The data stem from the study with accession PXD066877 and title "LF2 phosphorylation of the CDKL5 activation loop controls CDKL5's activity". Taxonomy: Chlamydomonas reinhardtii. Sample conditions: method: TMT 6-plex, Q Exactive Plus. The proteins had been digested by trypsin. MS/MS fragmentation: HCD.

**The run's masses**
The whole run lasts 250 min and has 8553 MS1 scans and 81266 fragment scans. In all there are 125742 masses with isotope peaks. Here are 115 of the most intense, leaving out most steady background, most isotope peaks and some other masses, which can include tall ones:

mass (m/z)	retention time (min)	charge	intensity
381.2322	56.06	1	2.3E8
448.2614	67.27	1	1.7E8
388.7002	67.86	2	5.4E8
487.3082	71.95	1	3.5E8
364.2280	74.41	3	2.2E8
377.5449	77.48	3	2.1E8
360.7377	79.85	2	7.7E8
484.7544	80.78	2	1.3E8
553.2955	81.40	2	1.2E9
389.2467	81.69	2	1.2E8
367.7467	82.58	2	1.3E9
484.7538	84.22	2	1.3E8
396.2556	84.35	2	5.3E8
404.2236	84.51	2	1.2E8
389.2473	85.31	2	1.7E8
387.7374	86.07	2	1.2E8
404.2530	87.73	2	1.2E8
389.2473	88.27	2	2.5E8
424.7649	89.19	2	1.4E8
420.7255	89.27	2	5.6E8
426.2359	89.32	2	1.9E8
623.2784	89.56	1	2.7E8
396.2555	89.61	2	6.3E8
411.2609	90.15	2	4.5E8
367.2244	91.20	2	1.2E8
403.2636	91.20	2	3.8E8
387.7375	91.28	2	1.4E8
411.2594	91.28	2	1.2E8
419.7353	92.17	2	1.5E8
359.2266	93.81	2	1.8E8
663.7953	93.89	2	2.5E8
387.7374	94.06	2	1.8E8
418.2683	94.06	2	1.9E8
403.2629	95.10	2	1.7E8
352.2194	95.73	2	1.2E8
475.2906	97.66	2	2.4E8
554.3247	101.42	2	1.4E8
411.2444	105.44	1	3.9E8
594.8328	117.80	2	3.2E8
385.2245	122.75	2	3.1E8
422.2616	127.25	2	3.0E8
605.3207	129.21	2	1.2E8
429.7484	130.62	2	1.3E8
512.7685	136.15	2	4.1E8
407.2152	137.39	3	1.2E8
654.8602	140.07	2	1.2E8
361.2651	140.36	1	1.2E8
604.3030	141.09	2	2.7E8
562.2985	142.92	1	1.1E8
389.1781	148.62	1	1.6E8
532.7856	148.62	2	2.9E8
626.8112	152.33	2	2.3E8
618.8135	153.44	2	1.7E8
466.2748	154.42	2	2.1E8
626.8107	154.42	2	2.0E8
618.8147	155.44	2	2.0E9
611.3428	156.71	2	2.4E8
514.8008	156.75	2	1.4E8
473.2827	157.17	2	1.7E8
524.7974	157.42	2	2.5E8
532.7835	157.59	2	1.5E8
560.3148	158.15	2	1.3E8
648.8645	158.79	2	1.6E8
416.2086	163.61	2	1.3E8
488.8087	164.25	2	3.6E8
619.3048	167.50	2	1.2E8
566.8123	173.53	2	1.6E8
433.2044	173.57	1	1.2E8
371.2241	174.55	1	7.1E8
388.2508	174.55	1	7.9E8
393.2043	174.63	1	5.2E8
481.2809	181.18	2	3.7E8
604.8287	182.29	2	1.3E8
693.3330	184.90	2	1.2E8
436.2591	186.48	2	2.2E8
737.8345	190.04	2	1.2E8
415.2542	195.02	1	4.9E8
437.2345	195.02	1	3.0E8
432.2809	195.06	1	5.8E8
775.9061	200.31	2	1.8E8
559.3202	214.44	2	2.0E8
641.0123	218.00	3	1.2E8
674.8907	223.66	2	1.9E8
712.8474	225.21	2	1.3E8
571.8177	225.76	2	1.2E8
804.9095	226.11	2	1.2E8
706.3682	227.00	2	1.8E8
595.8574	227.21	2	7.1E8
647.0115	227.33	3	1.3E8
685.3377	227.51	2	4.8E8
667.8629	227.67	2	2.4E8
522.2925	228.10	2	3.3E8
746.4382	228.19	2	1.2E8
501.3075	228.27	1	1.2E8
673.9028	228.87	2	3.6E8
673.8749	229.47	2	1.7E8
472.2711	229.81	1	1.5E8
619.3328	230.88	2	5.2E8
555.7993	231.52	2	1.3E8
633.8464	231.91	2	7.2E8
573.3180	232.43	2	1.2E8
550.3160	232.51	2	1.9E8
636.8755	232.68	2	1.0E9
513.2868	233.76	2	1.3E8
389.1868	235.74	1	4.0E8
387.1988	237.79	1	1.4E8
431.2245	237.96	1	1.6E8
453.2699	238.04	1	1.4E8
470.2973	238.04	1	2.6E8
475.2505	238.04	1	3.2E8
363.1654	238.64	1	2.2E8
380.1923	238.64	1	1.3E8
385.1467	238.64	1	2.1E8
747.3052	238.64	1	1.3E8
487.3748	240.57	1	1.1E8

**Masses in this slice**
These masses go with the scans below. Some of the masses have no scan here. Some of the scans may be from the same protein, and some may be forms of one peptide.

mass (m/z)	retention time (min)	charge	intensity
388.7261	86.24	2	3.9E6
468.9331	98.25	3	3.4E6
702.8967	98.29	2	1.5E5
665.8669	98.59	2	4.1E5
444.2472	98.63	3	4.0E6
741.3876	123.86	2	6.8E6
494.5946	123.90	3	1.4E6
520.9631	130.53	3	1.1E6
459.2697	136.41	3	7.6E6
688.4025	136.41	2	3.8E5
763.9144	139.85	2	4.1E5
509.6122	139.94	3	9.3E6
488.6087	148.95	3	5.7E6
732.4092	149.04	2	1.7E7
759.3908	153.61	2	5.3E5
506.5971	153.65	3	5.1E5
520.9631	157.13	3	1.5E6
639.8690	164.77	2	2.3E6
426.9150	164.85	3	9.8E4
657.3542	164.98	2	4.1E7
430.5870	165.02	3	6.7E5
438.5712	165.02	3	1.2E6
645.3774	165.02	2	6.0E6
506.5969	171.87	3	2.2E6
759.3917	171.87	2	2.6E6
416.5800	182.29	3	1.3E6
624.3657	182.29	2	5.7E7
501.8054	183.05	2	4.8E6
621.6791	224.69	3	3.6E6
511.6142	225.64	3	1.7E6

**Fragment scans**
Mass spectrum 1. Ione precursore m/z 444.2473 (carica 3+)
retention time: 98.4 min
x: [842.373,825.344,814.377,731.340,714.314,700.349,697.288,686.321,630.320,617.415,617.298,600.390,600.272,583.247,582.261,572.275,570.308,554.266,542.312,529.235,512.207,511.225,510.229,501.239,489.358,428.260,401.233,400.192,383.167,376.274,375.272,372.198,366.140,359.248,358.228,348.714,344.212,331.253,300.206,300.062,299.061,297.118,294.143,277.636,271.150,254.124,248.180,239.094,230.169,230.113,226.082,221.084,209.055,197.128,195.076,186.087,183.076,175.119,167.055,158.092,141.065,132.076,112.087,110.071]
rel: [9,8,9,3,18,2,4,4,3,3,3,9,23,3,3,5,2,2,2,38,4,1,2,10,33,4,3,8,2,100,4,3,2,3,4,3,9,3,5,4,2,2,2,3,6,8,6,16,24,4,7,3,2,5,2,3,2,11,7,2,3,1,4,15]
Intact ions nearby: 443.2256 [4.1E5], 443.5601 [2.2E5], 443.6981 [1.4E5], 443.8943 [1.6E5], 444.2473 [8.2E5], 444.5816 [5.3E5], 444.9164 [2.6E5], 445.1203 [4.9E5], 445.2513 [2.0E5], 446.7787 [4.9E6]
Ion assignments:
* 376.274 = y1
* 489.358 = y2
* 617.415 = y3
* 271.150 = b2
* 400.192 = b3
* 529.235 = b4
* 600.272 = b5
* 714.314 = b6
* 842.373 = b7
* 359.248 = y1-NH3
* 600.390 = y3-NH3
* 254.124 = b2-NH3
* 383.167 = b3-NH3
* 511.225 = b4-H2O
* 512.207 = b4-NH3
* 582.261 = b5-H2O
* 583.247 = b5-NH3
* 697.288 = b6-NH3
* 825.344 = b7-NH3
* 372.198 = a3
* 501.239 = a4
* 572.275 = a5
* 686.321 = a6
* 814.377 = a7
* 158.092 = int. AN-CO
* 186.087 = int. AN
* 112.087 = R-NH3 immonium
* 230.169 = cleaved tag
Assignment: NREEANQLK[TMT6plex]
Reliability: firm, 99%
Runners-up: none in contention

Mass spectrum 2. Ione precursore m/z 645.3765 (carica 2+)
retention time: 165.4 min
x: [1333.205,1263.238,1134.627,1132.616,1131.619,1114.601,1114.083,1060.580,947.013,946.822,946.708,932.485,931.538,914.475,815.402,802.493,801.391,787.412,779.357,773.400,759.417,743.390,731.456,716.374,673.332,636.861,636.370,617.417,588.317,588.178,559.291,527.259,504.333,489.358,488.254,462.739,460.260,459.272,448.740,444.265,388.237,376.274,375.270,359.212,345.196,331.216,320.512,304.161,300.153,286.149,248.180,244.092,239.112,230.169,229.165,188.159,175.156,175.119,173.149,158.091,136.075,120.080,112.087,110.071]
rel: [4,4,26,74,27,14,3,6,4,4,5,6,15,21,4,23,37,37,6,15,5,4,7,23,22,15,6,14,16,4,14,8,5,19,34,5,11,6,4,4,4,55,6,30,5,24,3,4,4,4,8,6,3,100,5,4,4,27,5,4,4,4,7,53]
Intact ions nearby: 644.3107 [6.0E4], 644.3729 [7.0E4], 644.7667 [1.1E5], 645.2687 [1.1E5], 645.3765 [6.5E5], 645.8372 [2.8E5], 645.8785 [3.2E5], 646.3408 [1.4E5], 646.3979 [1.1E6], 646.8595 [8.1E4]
Relative to scan 1, this peptide measures about 40.98 Da lighter. The peaks in common include that scan's y1, y2 and y3. Shifted by that mass: scan 1's b3 to 359.212 (b1 here), b4 to 488.254 (b2 here), b5 to 559.291 (b3 here), b6 to 673.332 (b4 here), b7 to 801.391 (b5 here).
Ion assignments:
* 376.274 = y1
* 489.358 = y2
* 617.417 = y3
* 731.456 = y4
* 802.493 = y5
* 931.538 = y6
* 359.212 = b1
* 488.254 = b2
* 559.291 = b3
* 673.332 = b4
* 801.391 = b5
* 914.475 = b6
* 331.216 = a1
* 460.260 = a2
* 773.400 = a5
* 636.370 = prec-H2O²⁺
* 636.861 = prec-NH3²⁺
* 230.169 = cleaved tag
Assignment: [TMT6plex]-EEANQLK[TMT6plex]
Reliability: firm, 99%
Runners-up: none in contention

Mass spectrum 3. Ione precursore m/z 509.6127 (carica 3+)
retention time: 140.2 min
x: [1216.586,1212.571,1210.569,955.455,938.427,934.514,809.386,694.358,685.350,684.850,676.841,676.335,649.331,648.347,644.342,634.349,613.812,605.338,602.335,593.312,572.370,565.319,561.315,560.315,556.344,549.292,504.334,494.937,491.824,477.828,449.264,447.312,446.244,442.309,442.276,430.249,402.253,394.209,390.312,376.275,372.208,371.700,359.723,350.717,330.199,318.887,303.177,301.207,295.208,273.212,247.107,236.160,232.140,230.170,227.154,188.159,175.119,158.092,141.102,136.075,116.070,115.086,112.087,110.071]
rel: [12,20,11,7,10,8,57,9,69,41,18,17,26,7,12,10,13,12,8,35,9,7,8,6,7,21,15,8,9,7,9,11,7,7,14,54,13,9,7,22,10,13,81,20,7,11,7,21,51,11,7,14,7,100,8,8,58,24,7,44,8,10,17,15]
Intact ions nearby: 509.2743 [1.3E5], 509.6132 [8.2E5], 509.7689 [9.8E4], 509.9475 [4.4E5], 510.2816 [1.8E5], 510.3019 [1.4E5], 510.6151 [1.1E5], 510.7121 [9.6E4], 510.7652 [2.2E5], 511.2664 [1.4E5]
Ion assignments:
* 175.119 = y1
* 232.140 = y2
* 359.723 = y4²⁺
* 934.514 = y6
* 549.292 = y7²⁺
* 613.812 = y8²⁺
* 301.207 = b1
* 430.249 = b2
* 593.312 = b3
* 694.358 = b4
* 809.386 = b5
* 938.427 = b6
* 648.347 = b7²⁺
* 158.092 = y1-NH3
* 572.370 = y3-NH3
* 350.717 = y4-H2O²⁺
* 273.212 = a1
* 402.253 = a2
* 565.319 = a3
* 602.335 = int. DEK[TMT6plex]
* 112.087 = R-NH3 immonium
* 136.075 = Y immonium
* 230.170 = cleaved tag
Assignment: [TMT6plex]-AEYTDEK[TMT6plex]GR
Reliability: firm, 99%
Runners-up: none in contention

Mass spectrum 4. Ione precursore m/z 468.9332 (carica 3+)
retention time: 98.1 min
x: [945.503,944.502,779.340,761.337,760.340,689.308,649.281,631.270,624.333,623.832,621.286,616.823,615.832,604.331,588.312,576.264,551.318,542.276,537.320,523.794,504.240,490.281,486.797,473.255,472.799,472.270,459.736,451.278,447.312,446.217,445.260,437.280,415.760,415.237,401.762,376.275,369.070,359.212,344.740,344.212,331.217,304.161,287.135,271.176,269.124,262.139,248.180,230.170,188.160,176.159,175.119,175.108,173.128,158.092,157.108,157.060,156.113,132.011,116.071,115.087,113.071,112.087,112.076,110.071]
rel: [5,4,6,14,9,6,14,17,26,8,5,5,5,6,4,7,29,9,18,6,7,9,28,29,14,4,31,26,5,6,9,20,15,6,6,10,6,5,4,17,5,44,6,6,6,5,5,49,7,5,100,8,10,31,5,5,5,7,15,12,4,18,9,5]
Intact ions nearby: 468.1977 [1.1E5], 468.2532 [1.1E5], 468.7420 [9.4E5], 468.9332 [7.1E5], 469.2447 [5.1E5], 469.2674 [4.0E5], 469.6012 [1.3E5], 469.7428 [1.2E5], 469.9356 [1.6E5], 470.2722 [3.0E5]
Ion assignments:
* 175.119 = y1
* 304.161 = y2
* 504.240 = y4
* 523.794 = y7²⁺
* 359.212 = b1
* 415.760 = b3²⁺
* 451.278 = b4²⁺
* 486.797 = b5²⁺
* 551.318 = b6²⁺
* 157.108 = y1-H2O
* 158.092 = y1-NH3
* 287.135 = y2-NH3
* 331.217 = a1
* 112.087 = R-NH3 immonium
* 230.170 = cleaved tag
Assignment: [TMT6plex]-EK[TMT6plex]NAAEER
Reliability: good, 95%
Runners-up: none in contention

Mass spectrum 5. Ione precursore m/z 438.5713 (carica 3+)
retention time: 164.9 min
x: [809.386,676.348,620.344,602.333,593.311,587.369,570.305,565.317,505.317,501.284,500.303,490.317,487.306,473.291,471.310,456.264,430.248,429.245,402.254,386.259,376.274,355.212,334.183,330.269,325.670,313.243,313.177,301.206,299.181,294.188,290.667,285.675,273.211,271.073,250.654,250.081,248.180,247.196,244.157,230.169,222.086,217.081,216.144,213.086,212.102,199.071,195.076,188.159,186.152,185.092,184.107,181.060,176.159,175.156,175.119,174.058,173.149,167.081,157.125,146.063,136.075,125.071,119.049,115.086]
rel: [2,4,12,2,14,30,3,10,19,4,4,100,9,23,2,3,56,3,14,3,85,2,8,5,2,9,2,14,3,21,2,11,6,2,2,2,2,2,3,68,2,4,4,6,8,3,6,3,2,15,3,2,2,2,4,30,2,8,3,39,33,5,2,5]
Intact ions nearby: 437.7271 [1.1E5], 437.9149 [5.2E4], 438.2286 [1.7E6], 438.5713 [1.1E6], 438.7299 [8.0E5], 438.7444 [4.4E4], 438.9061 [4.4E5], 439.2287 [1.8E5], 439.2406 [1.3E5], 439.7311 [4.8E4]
Against scan 3, the neutral mass is about 213.12 Da lighter. The peaks in common include scan 3's b1, b2, b3 and b5.
Ion assignments:
* 376.274 = y1
* 505.317 = y2
* 620.344 = y3
* 301.206 = b1
* 430.248 = b2
* 593.311 = b3
* 809.386 = b5
* 487.306 = y2-H2O
* 244.157 = y2-H2O²⁺
* 602.333 = y3-H2O
* 676.348 = b4-H2O
* 273.211 = a1
* 402.254 = a2
* 565.317 = a3
* 136.075 = Y immonium
* 230.169 = cleaved tag
Assignment: [TMT6plex]-AEYTDEK[TMT6plex]
Reliability: firm, 98%
Runners-up: none in contention

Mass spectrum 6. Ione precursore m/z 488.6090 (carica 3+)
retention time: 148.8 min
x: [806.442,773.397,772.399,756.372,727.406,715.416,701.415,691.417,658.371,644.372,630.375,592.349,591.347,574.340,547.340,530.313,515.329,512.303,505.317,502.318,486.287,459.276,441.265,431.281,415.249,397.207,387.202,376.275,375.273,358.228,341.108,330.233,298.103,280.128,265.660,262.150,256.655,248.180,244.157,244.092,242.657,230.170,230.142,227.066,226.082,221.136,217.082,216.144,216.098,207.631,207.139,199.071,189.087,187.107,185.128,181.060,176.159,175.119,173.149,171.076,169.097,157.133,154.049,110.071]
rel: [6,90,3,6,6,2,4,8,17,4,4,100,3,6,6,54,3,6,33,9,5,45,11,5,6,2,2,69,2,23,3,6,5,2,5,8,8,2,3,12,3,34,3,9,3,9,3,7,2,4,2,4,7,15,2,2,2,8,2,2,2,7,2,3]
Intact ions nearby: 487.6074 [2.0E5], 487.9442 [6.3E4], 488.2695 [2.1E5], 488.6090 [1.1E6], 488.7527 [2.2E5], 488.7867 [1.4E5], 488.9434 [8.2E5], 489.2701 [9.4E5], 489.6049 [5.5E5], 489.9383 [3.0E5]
Ion assignments:
* 376.275 = y1
* 505.317 = y2
* 592.349 = y3
* 691.417 = y4
* 806.442 = y5
* 358.228 = b1
* 459.276 = b2
* 530.313 = b3
* 658.371 = b4
* 773.397 = b5
* 244.157 = y2-H2O²⁺
* 574.340 = y3-H2O
* 441.265 = b2-H2O
* 512.303 = b3-H2O
* 756.372 = b5-NH3
* 330.233 = a1
* 431.281 = a2
* 502.318 = a3
* 630.375 = a4
* 169.097 = int. VS-H2O
* 187.107 = int. VS
* 189.087 = int. SE-CO
* 199.071 = int. SE-H2O
* 216.098 = int. QD-CO
* 217.082 = int. SE
* 244.092 = int. QD
* 230.170 = cleaved tag
Assignment: [TMT6plex]-QTAQDVSEK[TMT6plex]
Reliability: firm, 99%
Runners-up: none in contention

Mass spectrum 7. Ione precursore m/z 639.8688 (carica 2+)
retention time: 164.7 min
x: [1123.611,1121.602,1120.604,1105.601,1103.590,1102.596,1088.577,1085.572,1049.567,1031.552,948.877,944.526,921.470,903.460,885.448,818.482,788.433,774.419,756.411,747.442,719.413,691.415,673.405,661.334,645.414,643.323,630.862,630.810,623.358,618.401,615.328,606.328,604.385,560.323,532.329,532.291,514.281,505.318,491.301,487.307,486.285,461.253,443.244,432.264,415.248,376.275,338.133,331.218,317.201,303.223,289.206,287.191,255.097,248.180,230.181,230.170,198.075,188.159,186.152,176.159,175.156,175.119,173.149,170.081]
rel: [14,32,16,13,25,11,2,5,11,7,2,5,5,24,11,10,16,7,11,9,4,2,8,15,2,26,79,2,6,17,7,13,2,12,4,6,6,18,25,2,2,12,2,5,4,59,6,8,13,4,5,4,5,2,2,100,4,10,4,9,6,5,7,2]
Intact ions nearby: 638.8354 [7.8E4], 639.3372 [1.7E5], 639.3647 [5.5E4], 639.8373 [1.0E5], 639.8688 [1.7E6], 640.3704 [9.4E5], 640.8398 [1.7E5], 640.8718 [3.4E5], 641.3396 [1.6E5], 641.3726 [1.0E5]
Ion assignments:
* 376.275 = y1
* 491.301 = y2
* 606.328 = y3
* 719.413 = y4
* 331.218 = b1
* 432.264 = b2
* 560.323 = b3
* 673.405 = b4
* 788.433 = b5
* 903.460 = b6
* 885.448 = b6-H2O
* 303.223 = a1
* 532.329 = a3
* 645.414 = a4
* 630.862 = prec-H2O²⁺
* 230.170 = cleaved tag
Assignment: [TMT6plex]-TTQLN[Deamidated]DK[TMT6plex]
Reliability: firm, 99%
Runners-up: none in contention

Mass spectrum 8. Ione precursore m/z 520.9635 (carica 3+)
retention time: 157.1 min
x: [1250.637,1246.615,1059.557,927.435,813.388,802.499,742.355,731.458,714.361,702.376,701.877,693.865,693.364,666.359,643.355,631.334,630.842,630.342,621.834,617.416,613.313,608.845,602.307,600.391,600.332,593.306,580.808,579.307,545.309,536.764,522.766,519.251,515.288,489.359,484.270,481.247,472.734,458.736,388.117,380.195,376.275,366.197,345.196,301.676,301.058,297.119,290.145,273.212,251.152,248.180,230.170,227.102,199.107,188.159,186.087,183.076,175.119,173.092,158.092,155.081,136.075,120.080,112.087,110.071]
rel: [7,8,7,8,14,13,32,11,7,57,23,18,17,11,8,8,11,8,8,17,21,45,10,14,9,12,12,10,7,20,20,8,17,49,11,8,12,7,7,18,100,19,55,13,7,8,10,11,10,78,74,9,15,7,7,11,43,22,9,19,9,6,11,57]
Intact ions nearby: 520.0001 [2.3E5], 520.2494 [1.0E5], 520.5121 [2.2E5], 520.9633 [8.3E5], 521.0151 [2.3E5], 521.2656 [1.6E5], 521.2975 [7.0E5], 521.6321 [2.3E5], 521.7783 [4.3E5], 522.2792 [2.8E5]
Compared with scan 1, the neutral mass is about 230.15 Da heavier. The peaks in common include scan 1's y1, y2 and y3. Shifted by that mass: scan 1's b3 to 630.342.
Ion assignments:
* 376.275 = y1
* 489.359 = y2
* 617.416 = y3
* 731.458 = y4
* 802.499 = y5
* 608.845 = y8²⁺
* 345.196 = b1
* 251.152 = b2²⁺
* 630.342 = b3
* 380.195 = b4²⁺
* 472.734 = b6²⁺
* 536.764 = b7²⁺
* 593.306 = b8²⁺
* 600.391 = y3-NH3
* 600.332 = y8-NH3²⁺
* 484.270 = b2-NH3
* 613.313 = b3-NH3
* 742.355 = b4-NH3
* 813.388 = b5-NH3
* 927.435 = b6-NH3
* 515.288 = prec-NH3³⁺
* 158.092 = int. AN-CO
* 186.087 = int. AN
* 112.087 = R-NH3 immonium
* 230.170 = cleaved tag
Assignment: [TMT6plex]-N[Deamidated]REEANQLK[TMT6plex]
Reliability: firm, 99%
Runners-up: none in contention

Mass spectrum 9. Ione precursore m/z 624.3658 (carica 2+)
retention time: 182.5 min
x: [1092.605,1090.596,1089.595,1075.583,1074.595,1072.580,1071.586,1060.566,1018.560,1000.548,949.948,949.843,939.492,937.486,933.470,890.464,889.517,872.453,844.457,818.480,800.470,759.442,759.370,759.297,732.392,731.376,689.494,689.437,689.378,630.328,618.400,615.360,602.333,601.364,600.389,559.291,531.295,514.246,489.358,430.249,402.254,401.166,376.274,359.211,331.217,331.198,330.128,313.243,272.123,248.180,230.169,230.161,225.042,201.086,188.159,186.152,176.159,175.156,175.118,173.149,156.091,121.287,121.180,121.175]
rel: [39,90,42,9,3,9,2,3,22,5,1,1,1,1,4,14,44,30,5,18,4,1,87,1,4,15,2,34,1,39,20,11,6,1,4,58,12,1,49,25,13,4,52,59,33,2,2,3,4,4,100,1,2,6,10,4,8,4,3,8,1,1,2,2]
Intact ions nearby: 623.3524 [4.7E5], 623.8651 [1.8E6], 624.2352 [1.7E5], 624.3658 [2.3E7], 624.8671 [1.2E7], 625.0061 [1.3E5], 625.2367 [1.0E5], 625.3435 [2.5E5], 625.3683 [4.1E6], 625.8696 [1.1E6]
Ion assignments:
* 376.274 = y1
* 489.358 = y2
* 618.400 = y3
* 689.437 = y4
* 818.480 = y5
* 889.517 = y6
* 359.211 = b1
* 430.249 = b2
* 559.291 = b3
* 630.328 = b4
* 759.370 = b5
* 872.453 = b6
* 600.389 = y3-H2O
* 800.470 = y5-H2O
* 331.217 = a1
* 402.254 = a2
* 531.295 = a3
* 602.333 = a4
* 731.376 = a5
* 844.457 = a6
* 615.360 = prec-H2O²⁺
* 201.086 = int. AE
* 272.123 = int. AEA
* 330.128 = int. EAE
* 401.166 = int. AEAE
* 230.169 = cleaved tag
Assignment: [TMT6plex]-EAEAELK[TMT6plex]
Reliability: firm, 99%
Runners-up: none in contention

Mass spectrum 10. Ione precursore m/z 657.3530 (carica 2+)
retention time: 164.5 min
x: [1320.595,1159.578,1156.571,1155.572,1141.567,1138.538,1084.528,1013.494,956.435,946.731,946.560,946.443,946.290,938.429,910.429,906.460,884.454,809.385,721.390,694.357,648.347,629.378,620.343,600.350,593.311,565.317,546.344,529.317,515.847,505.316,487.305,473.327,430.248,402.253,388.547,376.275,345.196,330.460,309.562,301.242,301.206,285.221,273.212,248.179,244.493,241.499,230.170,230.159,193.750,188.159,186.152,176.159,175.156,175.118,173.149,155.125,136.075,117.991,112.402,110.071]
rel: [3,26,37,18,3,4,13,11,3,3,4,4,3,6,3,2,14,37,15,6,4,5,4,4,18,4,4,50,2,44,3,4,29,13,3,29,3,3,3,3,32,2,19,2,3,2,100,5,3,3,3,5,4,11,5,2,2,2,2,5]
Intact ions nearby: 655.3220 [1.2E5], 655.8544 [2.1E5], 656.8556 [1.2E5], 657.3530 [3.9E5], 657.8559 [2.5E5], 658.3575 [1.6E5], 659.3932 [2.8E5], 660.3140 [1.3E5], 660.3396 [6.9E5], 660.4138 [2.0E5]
Same neutral mass as scan 5, at another charge and at about the same time. The peaks in common include scan 5's b1, b2, b3, b5, y1, y2 and y3.
Ion assignments:
* 376.275 = y1
* 505.316 = y2
* 620.343 = y3
* 721.390 = y4
* 884.454 = y5
* 1013.494 = y6
* 301.206 = b1
* 430.248 = b2
* 593.311 = b3
* 694.357 = b4
* 809.385 = b5
* 938.429 = b6
* 487.305 = y2-H2O
* 273.212 = a1
* 402.253 = a2
* 565.317 = a3
* 910.429 = a6
* 648.347 = prec-H2O²⁺
* 136.075 = Y immonium
* 230.170 = cleaved tag
Assignment: [TMT6plex]-AEYTDEK[TMT6plex]
Reliability: firm, 99%
Runners-up: none in contention

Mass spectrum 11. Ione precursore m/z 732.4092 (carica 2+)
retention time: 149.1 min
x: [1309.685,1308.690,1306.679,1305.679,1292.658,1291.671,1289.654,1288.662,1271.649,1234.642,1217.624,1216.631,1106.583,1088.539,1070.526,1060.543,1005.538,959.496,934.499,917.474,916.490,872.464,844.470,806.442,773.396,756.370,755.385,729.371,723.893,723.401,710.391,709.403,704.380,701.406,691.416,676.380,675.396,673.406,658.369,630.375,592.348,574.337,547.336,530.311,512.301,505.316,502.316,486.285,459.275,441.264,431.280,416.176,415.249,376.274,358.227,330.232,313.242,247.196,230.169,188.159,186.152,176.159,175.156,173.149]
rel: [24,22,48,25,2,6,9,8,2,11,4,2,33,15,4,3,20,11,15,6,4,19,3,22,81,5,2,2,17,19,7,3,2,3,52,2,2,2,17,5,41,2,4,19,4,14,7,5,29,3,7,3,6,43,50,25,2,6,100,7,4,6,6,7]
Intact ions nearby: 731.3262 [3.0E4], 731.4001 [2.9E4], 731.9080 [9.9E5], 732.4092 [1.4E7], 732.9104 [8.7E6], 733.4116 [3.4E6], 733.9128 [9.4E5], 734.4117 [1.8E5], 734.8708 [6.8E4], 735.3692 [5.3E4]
The same neutral mass as scan 6, at another charge and at about the same time. Recurring here: scan 6's b3, b4, b5, y1, y2, y3, y4 and y5.
Ion assignments:
* 376.274 = y1
* 505.316 = y2
* 592.348 = y3
* 691.416 = y4
* 806.442 = y5
* 934.499 = y6
* 1005.538 = y7
* 1106.583 = y8
* 358.227 = b1
* 459.275 = b2
* 530.311 = b3
* 658.369 = b4
* 773.396 = b5
* 872.464 = b6
* 959.496 = b7
* 1088.539 = b8
* 574.337 = y3-H2O
* 673.406 = y4-H2O
* 916.490 = y6-H2O
* 917.474 = y6-NH3
* 441.264 = b2-H2O
* 512.301 = b3-H2O
* 755.385 = b5-H2O
* 756.370 = b5-NH3
* 1070.526 = b8-H2O
* 330.232 = a1
* 431.280 = a2
* 502.316 = a3
* 630.375 = a4
* 844.470 = a6
* 1060.543 = a8
* 723.401 = prec-H2O²⁺
* 723.893 = prec-NH3²⁺
* 416.176 = int. TAQD
* 230.169 = cleaved tag
Assignment: [TMT6plex]-QTAQDVSEK[TMT6plex]
Reliability: firm, 99%
Runners-up: none in contention

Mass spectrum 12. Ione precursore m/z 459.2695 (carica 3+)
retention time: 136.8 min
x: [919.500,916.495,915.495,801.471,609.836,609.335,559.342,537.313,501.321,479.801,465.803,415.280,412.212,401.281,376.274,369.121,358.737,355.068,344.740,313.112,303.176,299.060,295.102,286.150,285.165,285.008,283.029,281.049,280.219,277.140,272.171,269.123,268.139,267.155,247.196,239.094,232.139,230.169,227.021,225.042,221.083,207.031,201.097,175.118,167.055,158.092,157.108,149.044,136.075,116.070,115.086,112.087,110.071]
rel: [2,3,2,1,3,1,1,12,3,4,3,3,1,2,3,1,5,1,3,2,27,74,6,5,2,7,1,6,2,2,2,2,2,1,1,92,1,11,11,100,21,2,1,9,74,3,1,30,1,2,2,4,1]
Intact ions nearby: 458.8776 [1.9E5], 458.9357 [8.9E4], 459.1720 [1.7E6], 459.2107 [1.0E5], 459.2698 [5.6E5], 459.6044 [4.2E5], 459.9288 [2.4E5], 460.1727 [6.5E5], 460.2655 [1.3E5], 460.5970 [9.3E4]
Ion assignments:
* 175.118 = y1
* 303.176 = y2
* 358.737 = b2²⁺
* 415.280 = b3²⁺
* 479.801 = b4²⁺
* 537.313 = b5²⁺
* 157.108 = y1-H2O
* 158.092 = y1-NH3
* 285.165 = y2-H2O
* 286.150 = y2-NH3
* 112.087 = R-NH3 immonium
* 230.169 = cleaved tag
Assignment: [TMT6plex]-K[TMT6plex]ELEDQR
Reliability: good, 90%
Runners-up: none in contention

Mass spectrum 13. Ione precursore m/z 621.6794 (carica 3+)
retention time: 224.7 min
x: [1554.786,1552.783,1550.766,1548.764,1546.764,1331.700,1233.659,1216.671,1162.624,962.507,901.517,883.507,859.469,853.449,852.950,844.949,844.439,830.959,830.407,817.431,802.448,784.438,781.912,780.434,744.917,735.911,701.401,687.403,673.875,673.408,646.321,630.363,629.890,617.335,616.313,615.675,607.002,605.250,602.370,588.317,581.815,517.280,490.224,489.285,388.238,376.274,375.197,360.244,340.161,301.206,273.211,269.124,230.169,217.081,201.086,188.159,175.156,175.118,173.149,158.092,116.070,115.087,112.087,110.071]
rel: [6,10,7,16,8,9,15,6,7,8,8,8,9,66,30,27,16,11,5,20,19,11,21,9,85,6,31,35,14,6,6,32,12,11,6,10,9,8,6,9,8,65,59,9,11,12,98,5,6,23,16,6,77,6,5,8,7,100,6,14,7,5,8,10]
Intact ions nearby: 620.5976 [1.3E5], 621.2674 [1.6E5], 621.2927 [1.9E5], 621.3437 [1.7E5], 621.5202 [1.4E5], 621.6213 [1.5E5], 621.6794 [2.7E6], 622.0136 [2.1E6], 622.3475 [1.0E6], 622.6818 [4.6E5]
Ion assignments:
* 175.118 = y1
* 375.197 = y3
* 490.224 = y4
* 605.250 = y5
* 962.507 = y6
* 1162.624 = y8
* 581.815 = y8²⁺
* 1233.659 = y9
* 617.335 = y9²⁺
* 673.875 = y10²⁺
* 781.912 = y12²⁺
* 301.206 = b1
* 388.238 = b2
* 517.280 = b3
* 630.363 = b4
* 701.401 = b5
* 802.448 = b6
* 901.517 = b7
* 629.890 = b8²⁺
* 687.403 = b9²⁺
* 744.917 = b10²⁺
* 780.434 = b11²⁺
* 844.949 = b12²⁺
* 158.092 = y1-NH3
* 784.438 = b6-H2O
* 883.507 = b7-H2O
* 735.911 = b10-H2O²⁺
* 273.211 = a1
* 360.244 = a2
* 489.285 = a3
* 602.370 = a4
* 673.408 = a5
* 615.675 = prec-H2O³⁺
* 201.086 = int. AE
* 217.081 = int. SE
* 588.317 = int. K[TMT6plex]DD
* 112.087 = R-NH3 immonium
* 230.169 = cleaved tag
Assignment: [TMT6plex]-ASEIATVK[TMT6plex]DDAER
Reliability: firm, 99%
Runners-up: none in contention

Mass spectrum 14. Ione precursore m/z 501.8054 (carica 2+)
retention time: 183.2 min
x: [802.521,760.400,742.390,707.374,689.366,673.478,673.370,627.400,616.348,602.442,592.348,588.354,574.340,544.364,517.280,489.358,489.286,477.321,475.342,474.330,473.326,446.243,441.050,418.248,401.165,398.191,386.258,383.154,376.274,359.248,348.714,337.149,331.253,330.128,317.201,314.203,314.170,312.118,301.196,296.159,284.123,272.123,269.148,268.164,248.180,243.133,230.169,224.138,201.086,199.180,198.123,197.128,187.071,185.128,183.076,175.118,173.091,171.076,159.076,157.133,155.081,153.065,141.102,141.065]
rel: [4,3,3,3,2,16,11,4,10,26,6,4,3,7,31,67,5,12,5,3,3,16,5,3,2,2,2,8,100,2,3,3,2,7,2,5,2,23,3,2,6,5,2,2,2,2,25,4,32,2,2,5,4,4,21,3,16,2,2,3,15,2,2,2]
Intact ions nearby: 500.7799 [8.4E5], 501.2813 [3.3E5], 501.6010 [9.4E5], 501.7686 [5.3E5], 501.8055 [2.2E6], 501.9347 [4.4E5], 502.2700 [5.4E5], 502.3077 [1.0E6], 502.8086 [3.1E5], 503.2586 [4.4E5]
Ion assignments:
* 376.274 = y1
* 489.358 = y2
* 602.442 = y3
* 673.478 = y4
* 802.521 = y5
* 201.086 = b2
* 330.128 = b3
* 401.165 = b4
* 359.248 = y1-NH3
* 183.076 = b2-H2O
* 312.118 = b3-H2O
* 383.154 = b4-H2O
* 173.091 = a2
* 157.133 = int. AL-CO
* 185.128 = int. AL
* 272.123 = int. AEA
* 296.159 = int. EAL-H2O
* 314.170 = int. EAL
* 230.169 = cleaved tag
Assignment: EAEALLK[TMT6plex]
Reliability: fair, 70%
Runners-up: EAEAIIK[TMT6plex] (speculative, 25%)

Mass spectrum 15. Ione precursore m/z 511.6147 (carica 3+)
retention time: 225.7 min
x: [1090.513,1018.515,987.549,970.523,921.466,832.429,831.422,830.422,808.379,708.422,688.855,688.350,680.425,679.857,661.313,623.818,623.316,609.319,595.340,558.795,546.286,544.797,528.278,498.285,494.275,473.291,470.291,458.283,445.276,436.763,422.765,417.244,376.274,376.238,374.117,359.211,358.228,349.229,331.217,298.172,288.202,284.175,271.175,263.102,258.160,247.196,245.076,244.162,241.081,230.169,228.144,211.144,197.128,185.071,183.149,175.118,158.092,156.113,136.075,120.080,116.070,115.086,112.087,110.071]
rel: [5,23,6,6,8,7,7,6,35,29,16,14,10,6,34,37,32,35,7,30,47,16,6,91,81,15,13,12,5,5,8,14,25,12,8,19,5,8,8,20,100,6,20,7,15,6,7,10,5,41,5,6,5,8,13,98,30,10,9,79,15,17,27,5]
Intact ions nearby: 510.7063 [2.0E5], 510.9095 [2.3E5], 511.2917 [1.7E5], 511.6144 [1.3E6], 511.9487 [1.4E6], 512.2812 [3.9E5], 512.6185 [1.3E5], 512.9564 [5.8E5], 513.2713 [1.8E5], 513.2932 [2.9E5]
Ion assignments:
* 175.118 = y1
* 288.202 = y2
* 417.244 = y3
* 546.286 = y4
* 661.313 = y5
* 808.379 = y6
* 921.466 = y7
* 1018.515 = y8
* 359.211 = b1
* 258.160 = b2²⁺
* 436.763 = b5²⁺
* 987.549 = b6
* 494.275 = b6²⁺
* 558.795 = b7²⁺
* 623.316 = b8²⁺
* 679.857 = b9²⁺
* 158.092 = y1-NH3
* 271.175 = y2-NH3
* 528.278 = y4-H2O
* 498.285 = b2-NH3
* 595.340 = b3-NH3
* 298.172 = b3-NH3²⁺
* 708.422 = b4-NH3
* 970.523 = b6-NH3
* 331.217 = a1
* 183.149 = int. PL-CO
* 211.144 = int. PL
* 245.076 = int. DQ[Deamidated]
* 263.102 = int. FD
* 374.117 = int. DQ[Deamidated]E
* 112.087 = R-NH3 immonium
* 120.080 = F immonium
* 230.169 = cleaved tag
* 623.818 = b8²⁺+i
Assignment: [TMT6plex]-ERPLFDQ[Deamidated]ELR
Reliability: firm, 99%
Runners-up: none in contention

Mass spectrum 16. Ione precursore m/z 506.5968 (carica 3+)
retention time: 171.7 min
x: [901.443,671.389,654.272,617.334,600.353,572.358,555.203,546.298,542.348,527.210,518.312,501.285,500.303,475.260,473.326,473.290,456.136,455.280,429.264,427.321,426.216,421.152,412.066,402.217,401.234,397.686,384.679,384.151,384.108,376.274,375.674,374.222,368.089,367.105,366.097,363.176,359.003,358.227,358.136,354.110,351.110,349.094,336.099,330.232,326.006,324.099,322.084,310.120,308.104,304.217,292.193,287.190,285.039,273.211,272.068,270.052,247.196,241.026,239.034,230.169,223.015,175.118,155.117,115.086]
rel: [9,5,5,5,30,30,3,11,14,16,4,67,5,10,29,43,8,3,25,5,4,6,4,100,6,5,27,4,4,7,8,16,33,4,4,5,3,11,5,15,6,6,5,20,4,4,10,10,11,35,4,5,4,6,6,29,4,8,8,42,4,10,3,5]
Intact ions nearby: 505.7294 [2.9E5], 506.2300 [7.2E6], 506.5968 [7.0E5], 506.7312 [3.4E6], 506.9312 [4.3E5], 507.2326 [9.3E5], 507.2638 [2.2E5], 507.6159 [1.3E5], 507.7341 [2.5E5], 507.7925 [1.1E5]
Ion assignments:
* 175.118 = y1
* 475.260 = y4
* 546.298 = y5
* 617.334 = y6
* 358.227 = b1
* 429.264 = b2
* 542.348 = b3
* 671.389 = b4
* 901.443 = b6
* 330.232 = a1
* 230.169 = cleaved tag
Assignment: [TMT6plex]-QALEDDAAATQR
Reliability: good, 90%
Runners-up: none in contention

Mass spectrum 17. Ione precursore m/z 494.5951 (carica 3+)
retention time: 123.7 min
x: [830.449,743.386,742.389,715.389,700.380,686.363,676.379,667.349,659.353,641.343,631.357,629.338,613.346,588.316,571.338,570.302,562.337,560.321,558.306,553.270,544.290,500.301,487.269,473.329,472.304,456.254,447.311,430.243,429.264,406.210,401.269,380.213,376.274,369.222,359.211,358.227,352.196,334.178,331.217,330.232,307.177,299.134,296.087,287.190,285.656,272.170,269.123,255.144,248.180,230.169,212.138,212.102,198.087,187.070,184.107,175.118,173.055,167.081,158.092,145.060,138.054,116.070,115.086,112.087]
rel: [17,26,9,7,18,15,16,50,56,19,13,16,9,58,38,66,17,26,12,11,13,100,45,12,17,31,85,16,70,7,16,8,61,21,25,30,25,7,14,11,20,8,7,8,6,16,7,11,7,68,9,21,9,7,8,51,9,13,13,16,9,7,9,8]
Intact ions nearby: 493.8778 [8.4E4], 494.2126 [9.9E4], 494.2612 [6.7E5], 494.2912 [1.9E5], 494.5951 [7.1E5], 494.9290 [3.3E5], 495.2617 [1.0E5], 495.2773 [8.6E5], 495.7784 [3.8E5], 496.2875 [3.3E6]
Ion assignments:
* 376.274 = y1
* 447.311 = y2
* 562.337 = y3
* 676.379 = y4
* 359.211 = b1
* 487.269 = b3
* 588.316 = b4
* 659.353 = b5
* 830.449 = y6-CH4SO
* 570.302 = b4-H2O
* 641.343 = b5-H2O
* 742.389 = b6-CH4SO
* 331.217 = a1
* 560.321 = a4
* 631.357 = a5
* 230.169 = cleaved tag
Assignment: [TMT6plex]-EAGTAM[Oxidation]NDAK[TMT6plex]
Reliability: firm, 99%
Runners-up: none in contention

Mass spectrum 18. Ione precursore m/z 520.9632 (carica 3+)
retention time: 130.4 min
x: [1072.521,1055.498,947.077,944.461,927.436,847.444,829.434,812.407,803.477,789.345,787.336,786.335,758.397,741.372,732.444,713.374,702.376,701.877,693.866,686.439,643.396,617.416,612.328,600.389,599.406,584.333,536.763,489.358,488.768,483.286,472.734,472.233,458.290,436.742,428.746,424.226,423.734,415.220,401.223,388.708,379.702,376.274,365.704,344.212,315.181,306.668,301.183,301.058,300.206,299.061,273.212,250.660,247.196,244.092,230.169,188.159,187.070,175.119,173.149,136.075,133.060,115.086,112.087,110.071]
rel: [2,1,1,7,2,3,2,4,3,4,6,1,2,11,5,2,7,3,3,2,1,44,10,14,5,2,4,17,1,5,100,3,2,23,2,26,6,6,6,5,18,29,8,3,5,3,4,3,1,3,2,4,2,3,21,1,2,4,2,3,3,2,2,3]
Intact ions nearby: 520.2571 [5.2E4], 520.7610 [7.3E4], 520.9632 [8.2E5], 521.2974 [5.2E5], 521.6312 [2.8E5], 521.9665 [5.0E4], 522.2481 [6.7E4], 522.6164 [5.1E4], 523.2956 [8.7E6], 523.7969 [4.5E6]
Same precursor as scan 8, but 27 min earlier. A modification may sit on another residue here, which would move the fragments between the two sites. Recurring here: that scan's b6²⁺, b7²⁺, y1, y2 and y3.
Ion assignments:
* 376.274 = y1
* 489.358 = y2
* 617.416 = y3
* 732.444 = y4
* 803.477 = y5
* 344.212 = b1
* 250.660 = b2²⁺
* 315.181 = b3²⁺
* 758.397 = b4
* 379.702 = b4²⁺
* 829.434 = b5
* 415.220 = b5²⁺
* 944.461 = b6
* 472.734 = b6²⁺
* 1072.521 = b7
* 536.763 = b7²⁺
* 599.406 = y3-H2O
* 600.389 = y3-NH3
* 483.286 = b2-NH3
* 612.328 = b3-NH3
* 306.668 = b3-NH3²⁺
* 741.372 = b4-NH3
* 812.407 = b5-NH3
* 927.436 = b6-NH3
* 1055.498 = b7-NH3
* 187.070 = int. AN[Deamidated]
* 244.092 = int. N[Deamidated]Q
* 112.087 = R-NH3 immonium
* 230.169 = cleaved tag
Assignment: [TMT6plex]-NREEAN[Deamidated]QLK[TMT6plex]
Reliability: firm, 99%
Runners-up: none in contention

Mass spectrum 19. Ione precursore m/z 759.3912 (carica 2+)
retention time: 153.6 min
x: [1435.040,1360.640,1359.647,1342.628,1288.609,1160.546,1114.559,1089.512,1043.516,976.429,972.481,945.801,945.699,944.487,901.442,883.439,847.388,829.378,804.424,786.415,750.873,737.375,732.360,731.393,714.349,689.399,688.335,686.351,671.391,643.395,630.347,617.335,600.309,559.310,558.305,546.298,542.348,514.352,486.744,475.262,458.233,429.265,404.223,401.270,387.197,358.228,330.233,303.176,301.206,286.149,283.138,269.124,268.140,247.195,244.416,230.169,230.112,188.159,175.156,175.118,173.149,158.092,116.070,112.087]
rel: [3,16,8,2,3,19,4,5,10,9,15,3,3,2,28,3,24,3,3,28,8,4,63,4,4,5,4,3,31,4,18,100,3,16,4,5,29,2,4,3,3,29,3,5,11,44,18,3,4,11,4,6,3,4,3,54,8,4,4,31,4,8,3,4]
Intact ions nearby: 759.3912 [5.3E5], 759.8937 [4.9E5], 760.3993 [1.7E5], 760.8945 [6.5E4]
The same neutral mass as scan 16, at another charge, but 18 min earlier. Recurring here: that scan's b2, b3, b4, b6, y1, y4, y5 and y6.
Ion assignments:
* 175.118 = y1
* 303.176 = y2
* 404.223 = y3
* 475.262 = y4
* 546.298 = y5
* 617.335 = y6
* 732.360 = y7
* 847.388 = y8
* 976.429 = y9
* 1089.512 = y10
* 1160.546 = y11
* 358.228 = b1
* 429.265 = b2
* 542.348 = b3
* 671.391 = b4
* 786.415 = b5
* 901.442 = b6
* 972.481 = b7
* 1043.516 = b8
* 1114.559 = b9
* 158.092 = y1-NH3
* 286.149 = y2-NH3
* 387.197 = y3-NH3
* 458.233 = y4-NH3
* 600.309 = y6-NH3
* 714.349 = y7-H2O
* 829.378 = y8-H2O
* 883.439 = b6-H2O
* 330.233 = a1
* 401.270 = a2
* 514.352 = a3
* 643.395 = a4
* 944.487 = a7
* 750.873 = prec-NH3²⁺
* 230.112 = int. TQ
* 112.087 = R-NH3 immonium
* 230.169 = cleaved tag
Assignment: [TMT6plex]-QALEDDAAATQR
Reliability: firm, 99%
Runners-up: none in contention

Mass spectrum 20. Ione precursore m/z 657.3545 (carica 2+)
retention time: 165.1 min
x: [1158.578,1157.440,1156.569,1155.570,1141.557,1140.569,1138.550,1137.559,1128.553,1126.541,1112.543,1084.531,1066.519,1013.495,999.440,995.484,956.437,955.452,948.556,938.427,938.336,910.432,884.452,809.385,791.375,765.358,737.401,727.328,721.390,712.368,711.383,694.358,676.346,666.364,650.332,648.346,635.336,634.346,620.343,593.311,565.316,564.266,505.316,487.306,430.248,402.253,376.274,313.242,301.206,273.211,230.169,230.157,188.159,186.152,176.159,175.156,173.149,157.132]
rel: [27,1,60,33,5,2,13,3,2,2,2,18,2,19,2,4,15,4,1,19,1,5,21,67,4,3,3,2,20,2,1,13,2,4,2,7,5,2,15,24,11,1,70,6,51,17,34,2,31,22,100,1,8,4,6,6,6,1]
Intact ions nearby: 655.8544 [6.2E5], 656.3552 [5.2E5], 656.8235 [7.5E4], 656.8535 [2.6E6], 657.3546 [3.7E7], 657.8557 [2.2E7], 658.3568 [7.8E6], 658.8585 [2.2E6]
Same neutral mass as scan 5, in a different charge state and at about the same time. The peaks in common include that scan's b1, b2, b3, b5, y1, y2 and y3.
Ion assignments:
* 376.274 = y1
* 505.316 = y2
* 620.343 = y3
* 721.390 = y4
* 884.452 = y5
* 1013.495 = y6
* 301.206 = b1
* 430.248 = b2
* 593.311 = b3
* 694.358 = b4
* 809.385 = b5
* 938.427 = b6
* 487.306 = y2-H2O
* 995.484 = y6-H2O
* 676.346 = b4-H2O
* 791.375 = b5-H2O
* 273.211 = a1
* 402.253 = a2
* 565.316 = a3
* 666.364 = a4
* 910.432 = a6
* 648.346 = prec-H2O²⁺
* 230.169 = cleaved tag
Assignment: [TMT6plex]-AEYTDEK[TMT6plex]
Reliability: firm, 99%
Runners-up: none in contention

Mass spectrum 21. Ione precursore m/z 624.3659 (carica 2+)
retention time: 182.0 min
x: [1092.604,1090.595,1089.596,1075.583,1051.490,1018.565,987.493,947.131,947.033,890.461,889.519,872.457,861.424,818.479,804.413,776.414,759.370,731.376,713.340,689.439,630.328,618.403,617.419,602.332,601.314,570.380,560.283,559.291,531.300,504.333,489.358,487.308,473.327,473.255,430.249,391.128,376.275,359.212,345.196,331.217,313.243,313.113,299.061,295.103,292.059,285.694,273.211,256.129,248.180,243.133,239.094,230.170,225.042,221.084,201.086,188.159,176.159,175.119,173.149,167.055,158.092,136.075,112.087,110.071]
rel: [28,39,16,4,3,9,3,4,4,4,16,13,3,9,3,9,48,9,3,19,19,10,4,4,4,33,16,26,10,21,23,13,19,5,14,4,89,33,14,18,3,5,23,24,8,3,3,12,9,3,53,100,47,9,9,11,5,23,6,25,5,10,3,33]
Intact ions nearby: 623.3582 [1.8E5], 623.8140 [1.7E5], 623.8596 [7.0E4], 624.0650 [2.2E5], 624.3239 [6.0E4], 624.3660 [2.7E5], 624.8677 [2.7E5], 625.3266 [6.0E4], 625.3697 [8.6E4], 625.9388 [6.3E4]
The same precursor as scan 9. The peaks in common include scan 9's b5, b6, y1, y2, y3, y4, y5 and y6.
Ion assignments:
* 376.275 = y1
* 489.358 = y2
* 618.403 = y3
* 689.439 = y4
* 818.479 = y5
* 889.519 = y6
* 359.212 = b1
* 430.249 = b2
* 559.291 = b3
* 630.328 = b4
* 759.370 = b5
* 872.457 = b6
* 331.217 = a1
* 531.300 = a3
* 602.332 = a4
* 731.376 = a5
* 230.170 = cleaved tag
Assignment: [TMT6plex]-EAEAELK[TMT6plex]
Reliability: firm, 99%
Runners-up: none in contention

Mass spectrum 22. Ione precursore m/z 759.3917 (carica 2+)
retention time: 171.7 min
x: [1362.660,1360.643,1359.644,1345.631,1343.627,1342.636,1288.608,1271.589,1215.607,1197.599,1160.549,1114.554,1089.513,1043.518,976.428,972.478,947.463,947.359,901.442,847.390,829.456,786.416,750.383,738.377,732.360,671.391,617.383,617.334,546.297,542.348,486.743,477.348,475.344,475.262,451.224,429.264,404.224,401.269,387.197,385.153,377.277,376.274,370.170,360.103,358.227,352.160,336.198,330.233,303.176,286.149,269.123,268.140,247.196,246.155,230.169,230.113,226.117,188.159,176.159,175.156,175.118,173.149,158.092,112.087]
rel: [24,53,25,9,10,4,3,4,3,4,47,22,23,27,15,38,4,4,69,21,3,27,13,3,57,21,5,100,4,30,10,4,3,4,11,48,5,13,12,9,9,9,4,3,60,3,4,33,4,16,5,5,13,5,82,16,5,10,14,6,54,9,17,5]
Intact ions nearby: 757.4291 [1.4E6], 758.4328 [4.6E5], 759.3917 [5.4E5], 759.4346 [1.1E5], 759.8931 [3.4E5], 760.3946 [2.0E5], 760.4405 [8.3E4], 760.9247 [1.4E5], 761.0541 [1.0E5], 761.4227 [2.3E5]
Same neutral mass as scan 16, at another charge and at about the same time. Shared peaks include scan 16's b2, b3, b4, b6, y1, y4, y5 and y6.
Ion assignments:
* 175.118 = y1
* 303.176 = y2
* 404.224 = y3
* 475.262 = y4
* 546.297 = y5
* 617.334 = y6
* 732.360 = y7
* 847.390 = y8
* 976.428 = y9
* 1089.513 = y10
* 1160.549 = y11
* 358.227 = b1
* 429.264 = b2
* 542.348 = b3
* 671.391 = b4
* 786.416 = b5
* 901.442 = b6
* 972.478 = b7
* 1043.518 = b8
* 1114.554 = b9
* 1215.607 = b10
* 158.092 = y1-NH3
* 286.149 = y2-NH3
* 387.197 = y3-NH3
* 1197.599 = b10-H2O
* 330.233 = a1
* 401.269 = a2
* 750.383 = prec-H2O²⁺
* 230.113 = int. TQ
* 360.103 = int. EDD
* 112.087 = R-NH3 immonium
* 230.169 = cleaved tag
Assignment: [TMT6plex]-QALEDDAAATQR
Reliability: firm, 99%
Runners-up: none in contention

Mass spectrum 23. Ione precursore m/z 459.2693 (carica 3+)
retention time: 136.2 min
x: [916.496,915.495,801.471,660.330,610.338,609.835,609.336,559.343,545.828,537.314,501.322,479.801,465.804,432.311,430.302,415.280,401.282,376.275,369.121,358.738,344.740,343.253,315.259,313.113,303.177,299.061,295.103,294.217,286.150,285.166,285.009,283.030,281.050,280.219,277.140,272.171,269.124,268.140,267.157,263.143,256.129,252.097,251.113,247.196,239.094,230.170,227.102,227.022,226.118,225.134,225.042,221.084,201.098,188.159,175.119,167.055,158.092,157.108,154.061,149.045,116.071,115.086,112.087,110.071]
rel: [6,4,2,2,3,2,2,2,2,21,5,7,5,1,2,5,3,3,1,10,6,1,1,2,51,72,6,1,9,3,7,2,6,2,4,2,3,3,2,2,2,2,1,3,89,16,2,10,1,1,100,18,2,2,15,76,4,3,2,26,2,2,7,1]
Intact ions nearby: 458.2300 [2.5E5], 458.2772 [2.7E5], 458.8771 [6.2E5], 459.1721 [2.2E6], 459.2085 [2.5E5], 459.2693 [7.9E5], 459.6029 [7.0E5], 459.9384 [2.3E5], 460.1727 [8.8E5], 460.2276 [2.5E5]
The same precursor as scan 12. Recurring here: scan 12's b2²⁺, b3²⁺, b4²⁺, b5²⁺, y1 and y2.
Ion assignments:
* 175.119 = y1
* 303.177 = y2
* 660.330 = y5
* 294.217 = b1²⁺
* 358.738 = b2²⁺
* 415.280 = b3²⁺
* 479.801 = b4²⁺
* 537.314 = b5²⁺
* 157.108 = y1-H2O
* 158.092 = y1-NH3
* 285.166 = y2-H2O
* 286.150 = y2-NH3
* 112.087 = R-NH3 immonium
* 230.170 = cleaved tag
Assignment: [TMT6plex]-K[TMT6plex]ELEDQR
Reliability: firm, 99%
Runners-up: none in contention

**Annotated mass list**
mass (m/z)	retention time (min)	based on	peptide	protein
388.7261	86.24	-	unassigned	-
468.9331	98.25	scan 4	[TMT6plex]-EK[TMT6plex]NAAEER	ODA2
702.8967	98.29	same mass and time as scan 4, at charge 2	[TMT6plex]-EK[TMT6plex]NAAEER	ODA2
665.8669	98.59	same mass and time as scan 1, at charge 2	NREEANQLK[TMT6plex]	ODA2
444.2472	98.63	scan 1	NREEANQLK[TMT6plex]	ODA2
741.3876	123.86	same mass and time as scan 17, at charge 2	[TMT6plex]-EAGTAM[Oxidation]NDAK[TMT6plex]	ODA2
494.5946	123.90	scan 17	[TMT6plex]-EAGTAM[Oxidation]NDAK[TMT6plex]	ODA2
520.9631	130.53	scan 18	[TMT6plex]-NREEAN[Deamidated]QLK[TMT6plex]	ODA2
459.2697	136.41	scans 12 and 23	[TMT6plex]-K[TMT6plex]ELEDQR	ODA2
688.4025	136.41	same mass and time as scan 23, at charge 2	[TMT6plex]-K[TMT6plex]ELEDQR	ODA2
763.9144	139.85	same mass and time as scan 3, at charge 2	[TMT6plex]-AEYTDEK[TMT6plex]GR	ODA2
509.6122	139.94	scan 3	[TMT6plex]-AEYTDEK[TMT6plex]GR	ODA2
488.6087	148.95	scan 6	[TMT6plex]-QTAQDVSEK[TMT6plex]	ODA2
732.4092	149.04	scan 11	[TMT6plex]-QTAQDVSEK[TMT6plex]	ODA2
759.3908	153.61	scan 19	[TMT6plex]-QALEDDAAATQR	ODA2
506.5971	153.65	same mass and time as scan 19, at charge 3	[TMT6plex]-QALEDDAAATQR	ODA2
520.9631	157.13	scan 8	[TMT6plex]-N[Deamidated]REEANQLK[TMT6plex]	ODA2
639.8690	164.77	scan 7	[TMT6plex]-TTQLN[Deamidated]DK[TMT6plex]	ODA2
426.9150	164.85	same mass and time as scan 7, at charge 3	[TMT6plex]-TTQLN[Deamidated]DK[TMT6plex]	ODA2
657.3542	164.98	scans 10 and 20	[TMT6plex]-AEYTDEK[TMT6plex]	ODA2
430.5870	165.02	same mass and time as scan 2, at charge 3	[TMT6plex]-EEANQLK[TMT6plex]	ODA2
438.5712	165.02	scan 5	[TMT6plex]-AEYTDEK[TMT6plex]	ODA2
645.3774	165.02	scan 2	[TMT6plex]-EEANQLK[TMT6plex]	ODA2
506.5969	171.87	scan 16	[TMT6plex]-QALEDDAAATQR	ODA2
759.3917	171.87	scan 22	[TMT6plex]-QALEDDAAATQR	ODA2
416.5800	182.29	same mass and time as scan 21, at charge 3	[TMT6plex]-EAEAELK[TMT6plex]	ODA2
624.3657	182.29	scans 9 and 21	[TMT6plex]-EAEAELK[TMT6plex]	ODA2
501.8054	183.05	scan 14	EAEALLK[TMT6plex] (I or L uncertain)	ODA2
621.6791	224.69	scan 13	[TMT6plex]-ASEIATVK[TMT6plex]DDAER	ODA2
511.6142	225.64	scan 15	[TMT6plex]-ERPLFDQ[Deamidated]ELR	ODA2

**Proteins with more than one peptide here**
- Scans 1, 2, 3, 4, 5, 6, 7, 8, 9, 10, 11, 12, 13, 14, 15, 16, 17, 18, 19, 20, 21, 22 and 23: 14 peptides of Dynein gamma chain, flagellar outer arm (ODA2, Q39575). These scans cover residues 2306-2315, 2336-2345, 3079-3085, 3112-3124, 3179-3187, 3276-3282, 3287-3294, 3317-3328, 3461-3476, 3582-3588 and 3636-3644 of its 4485 residues.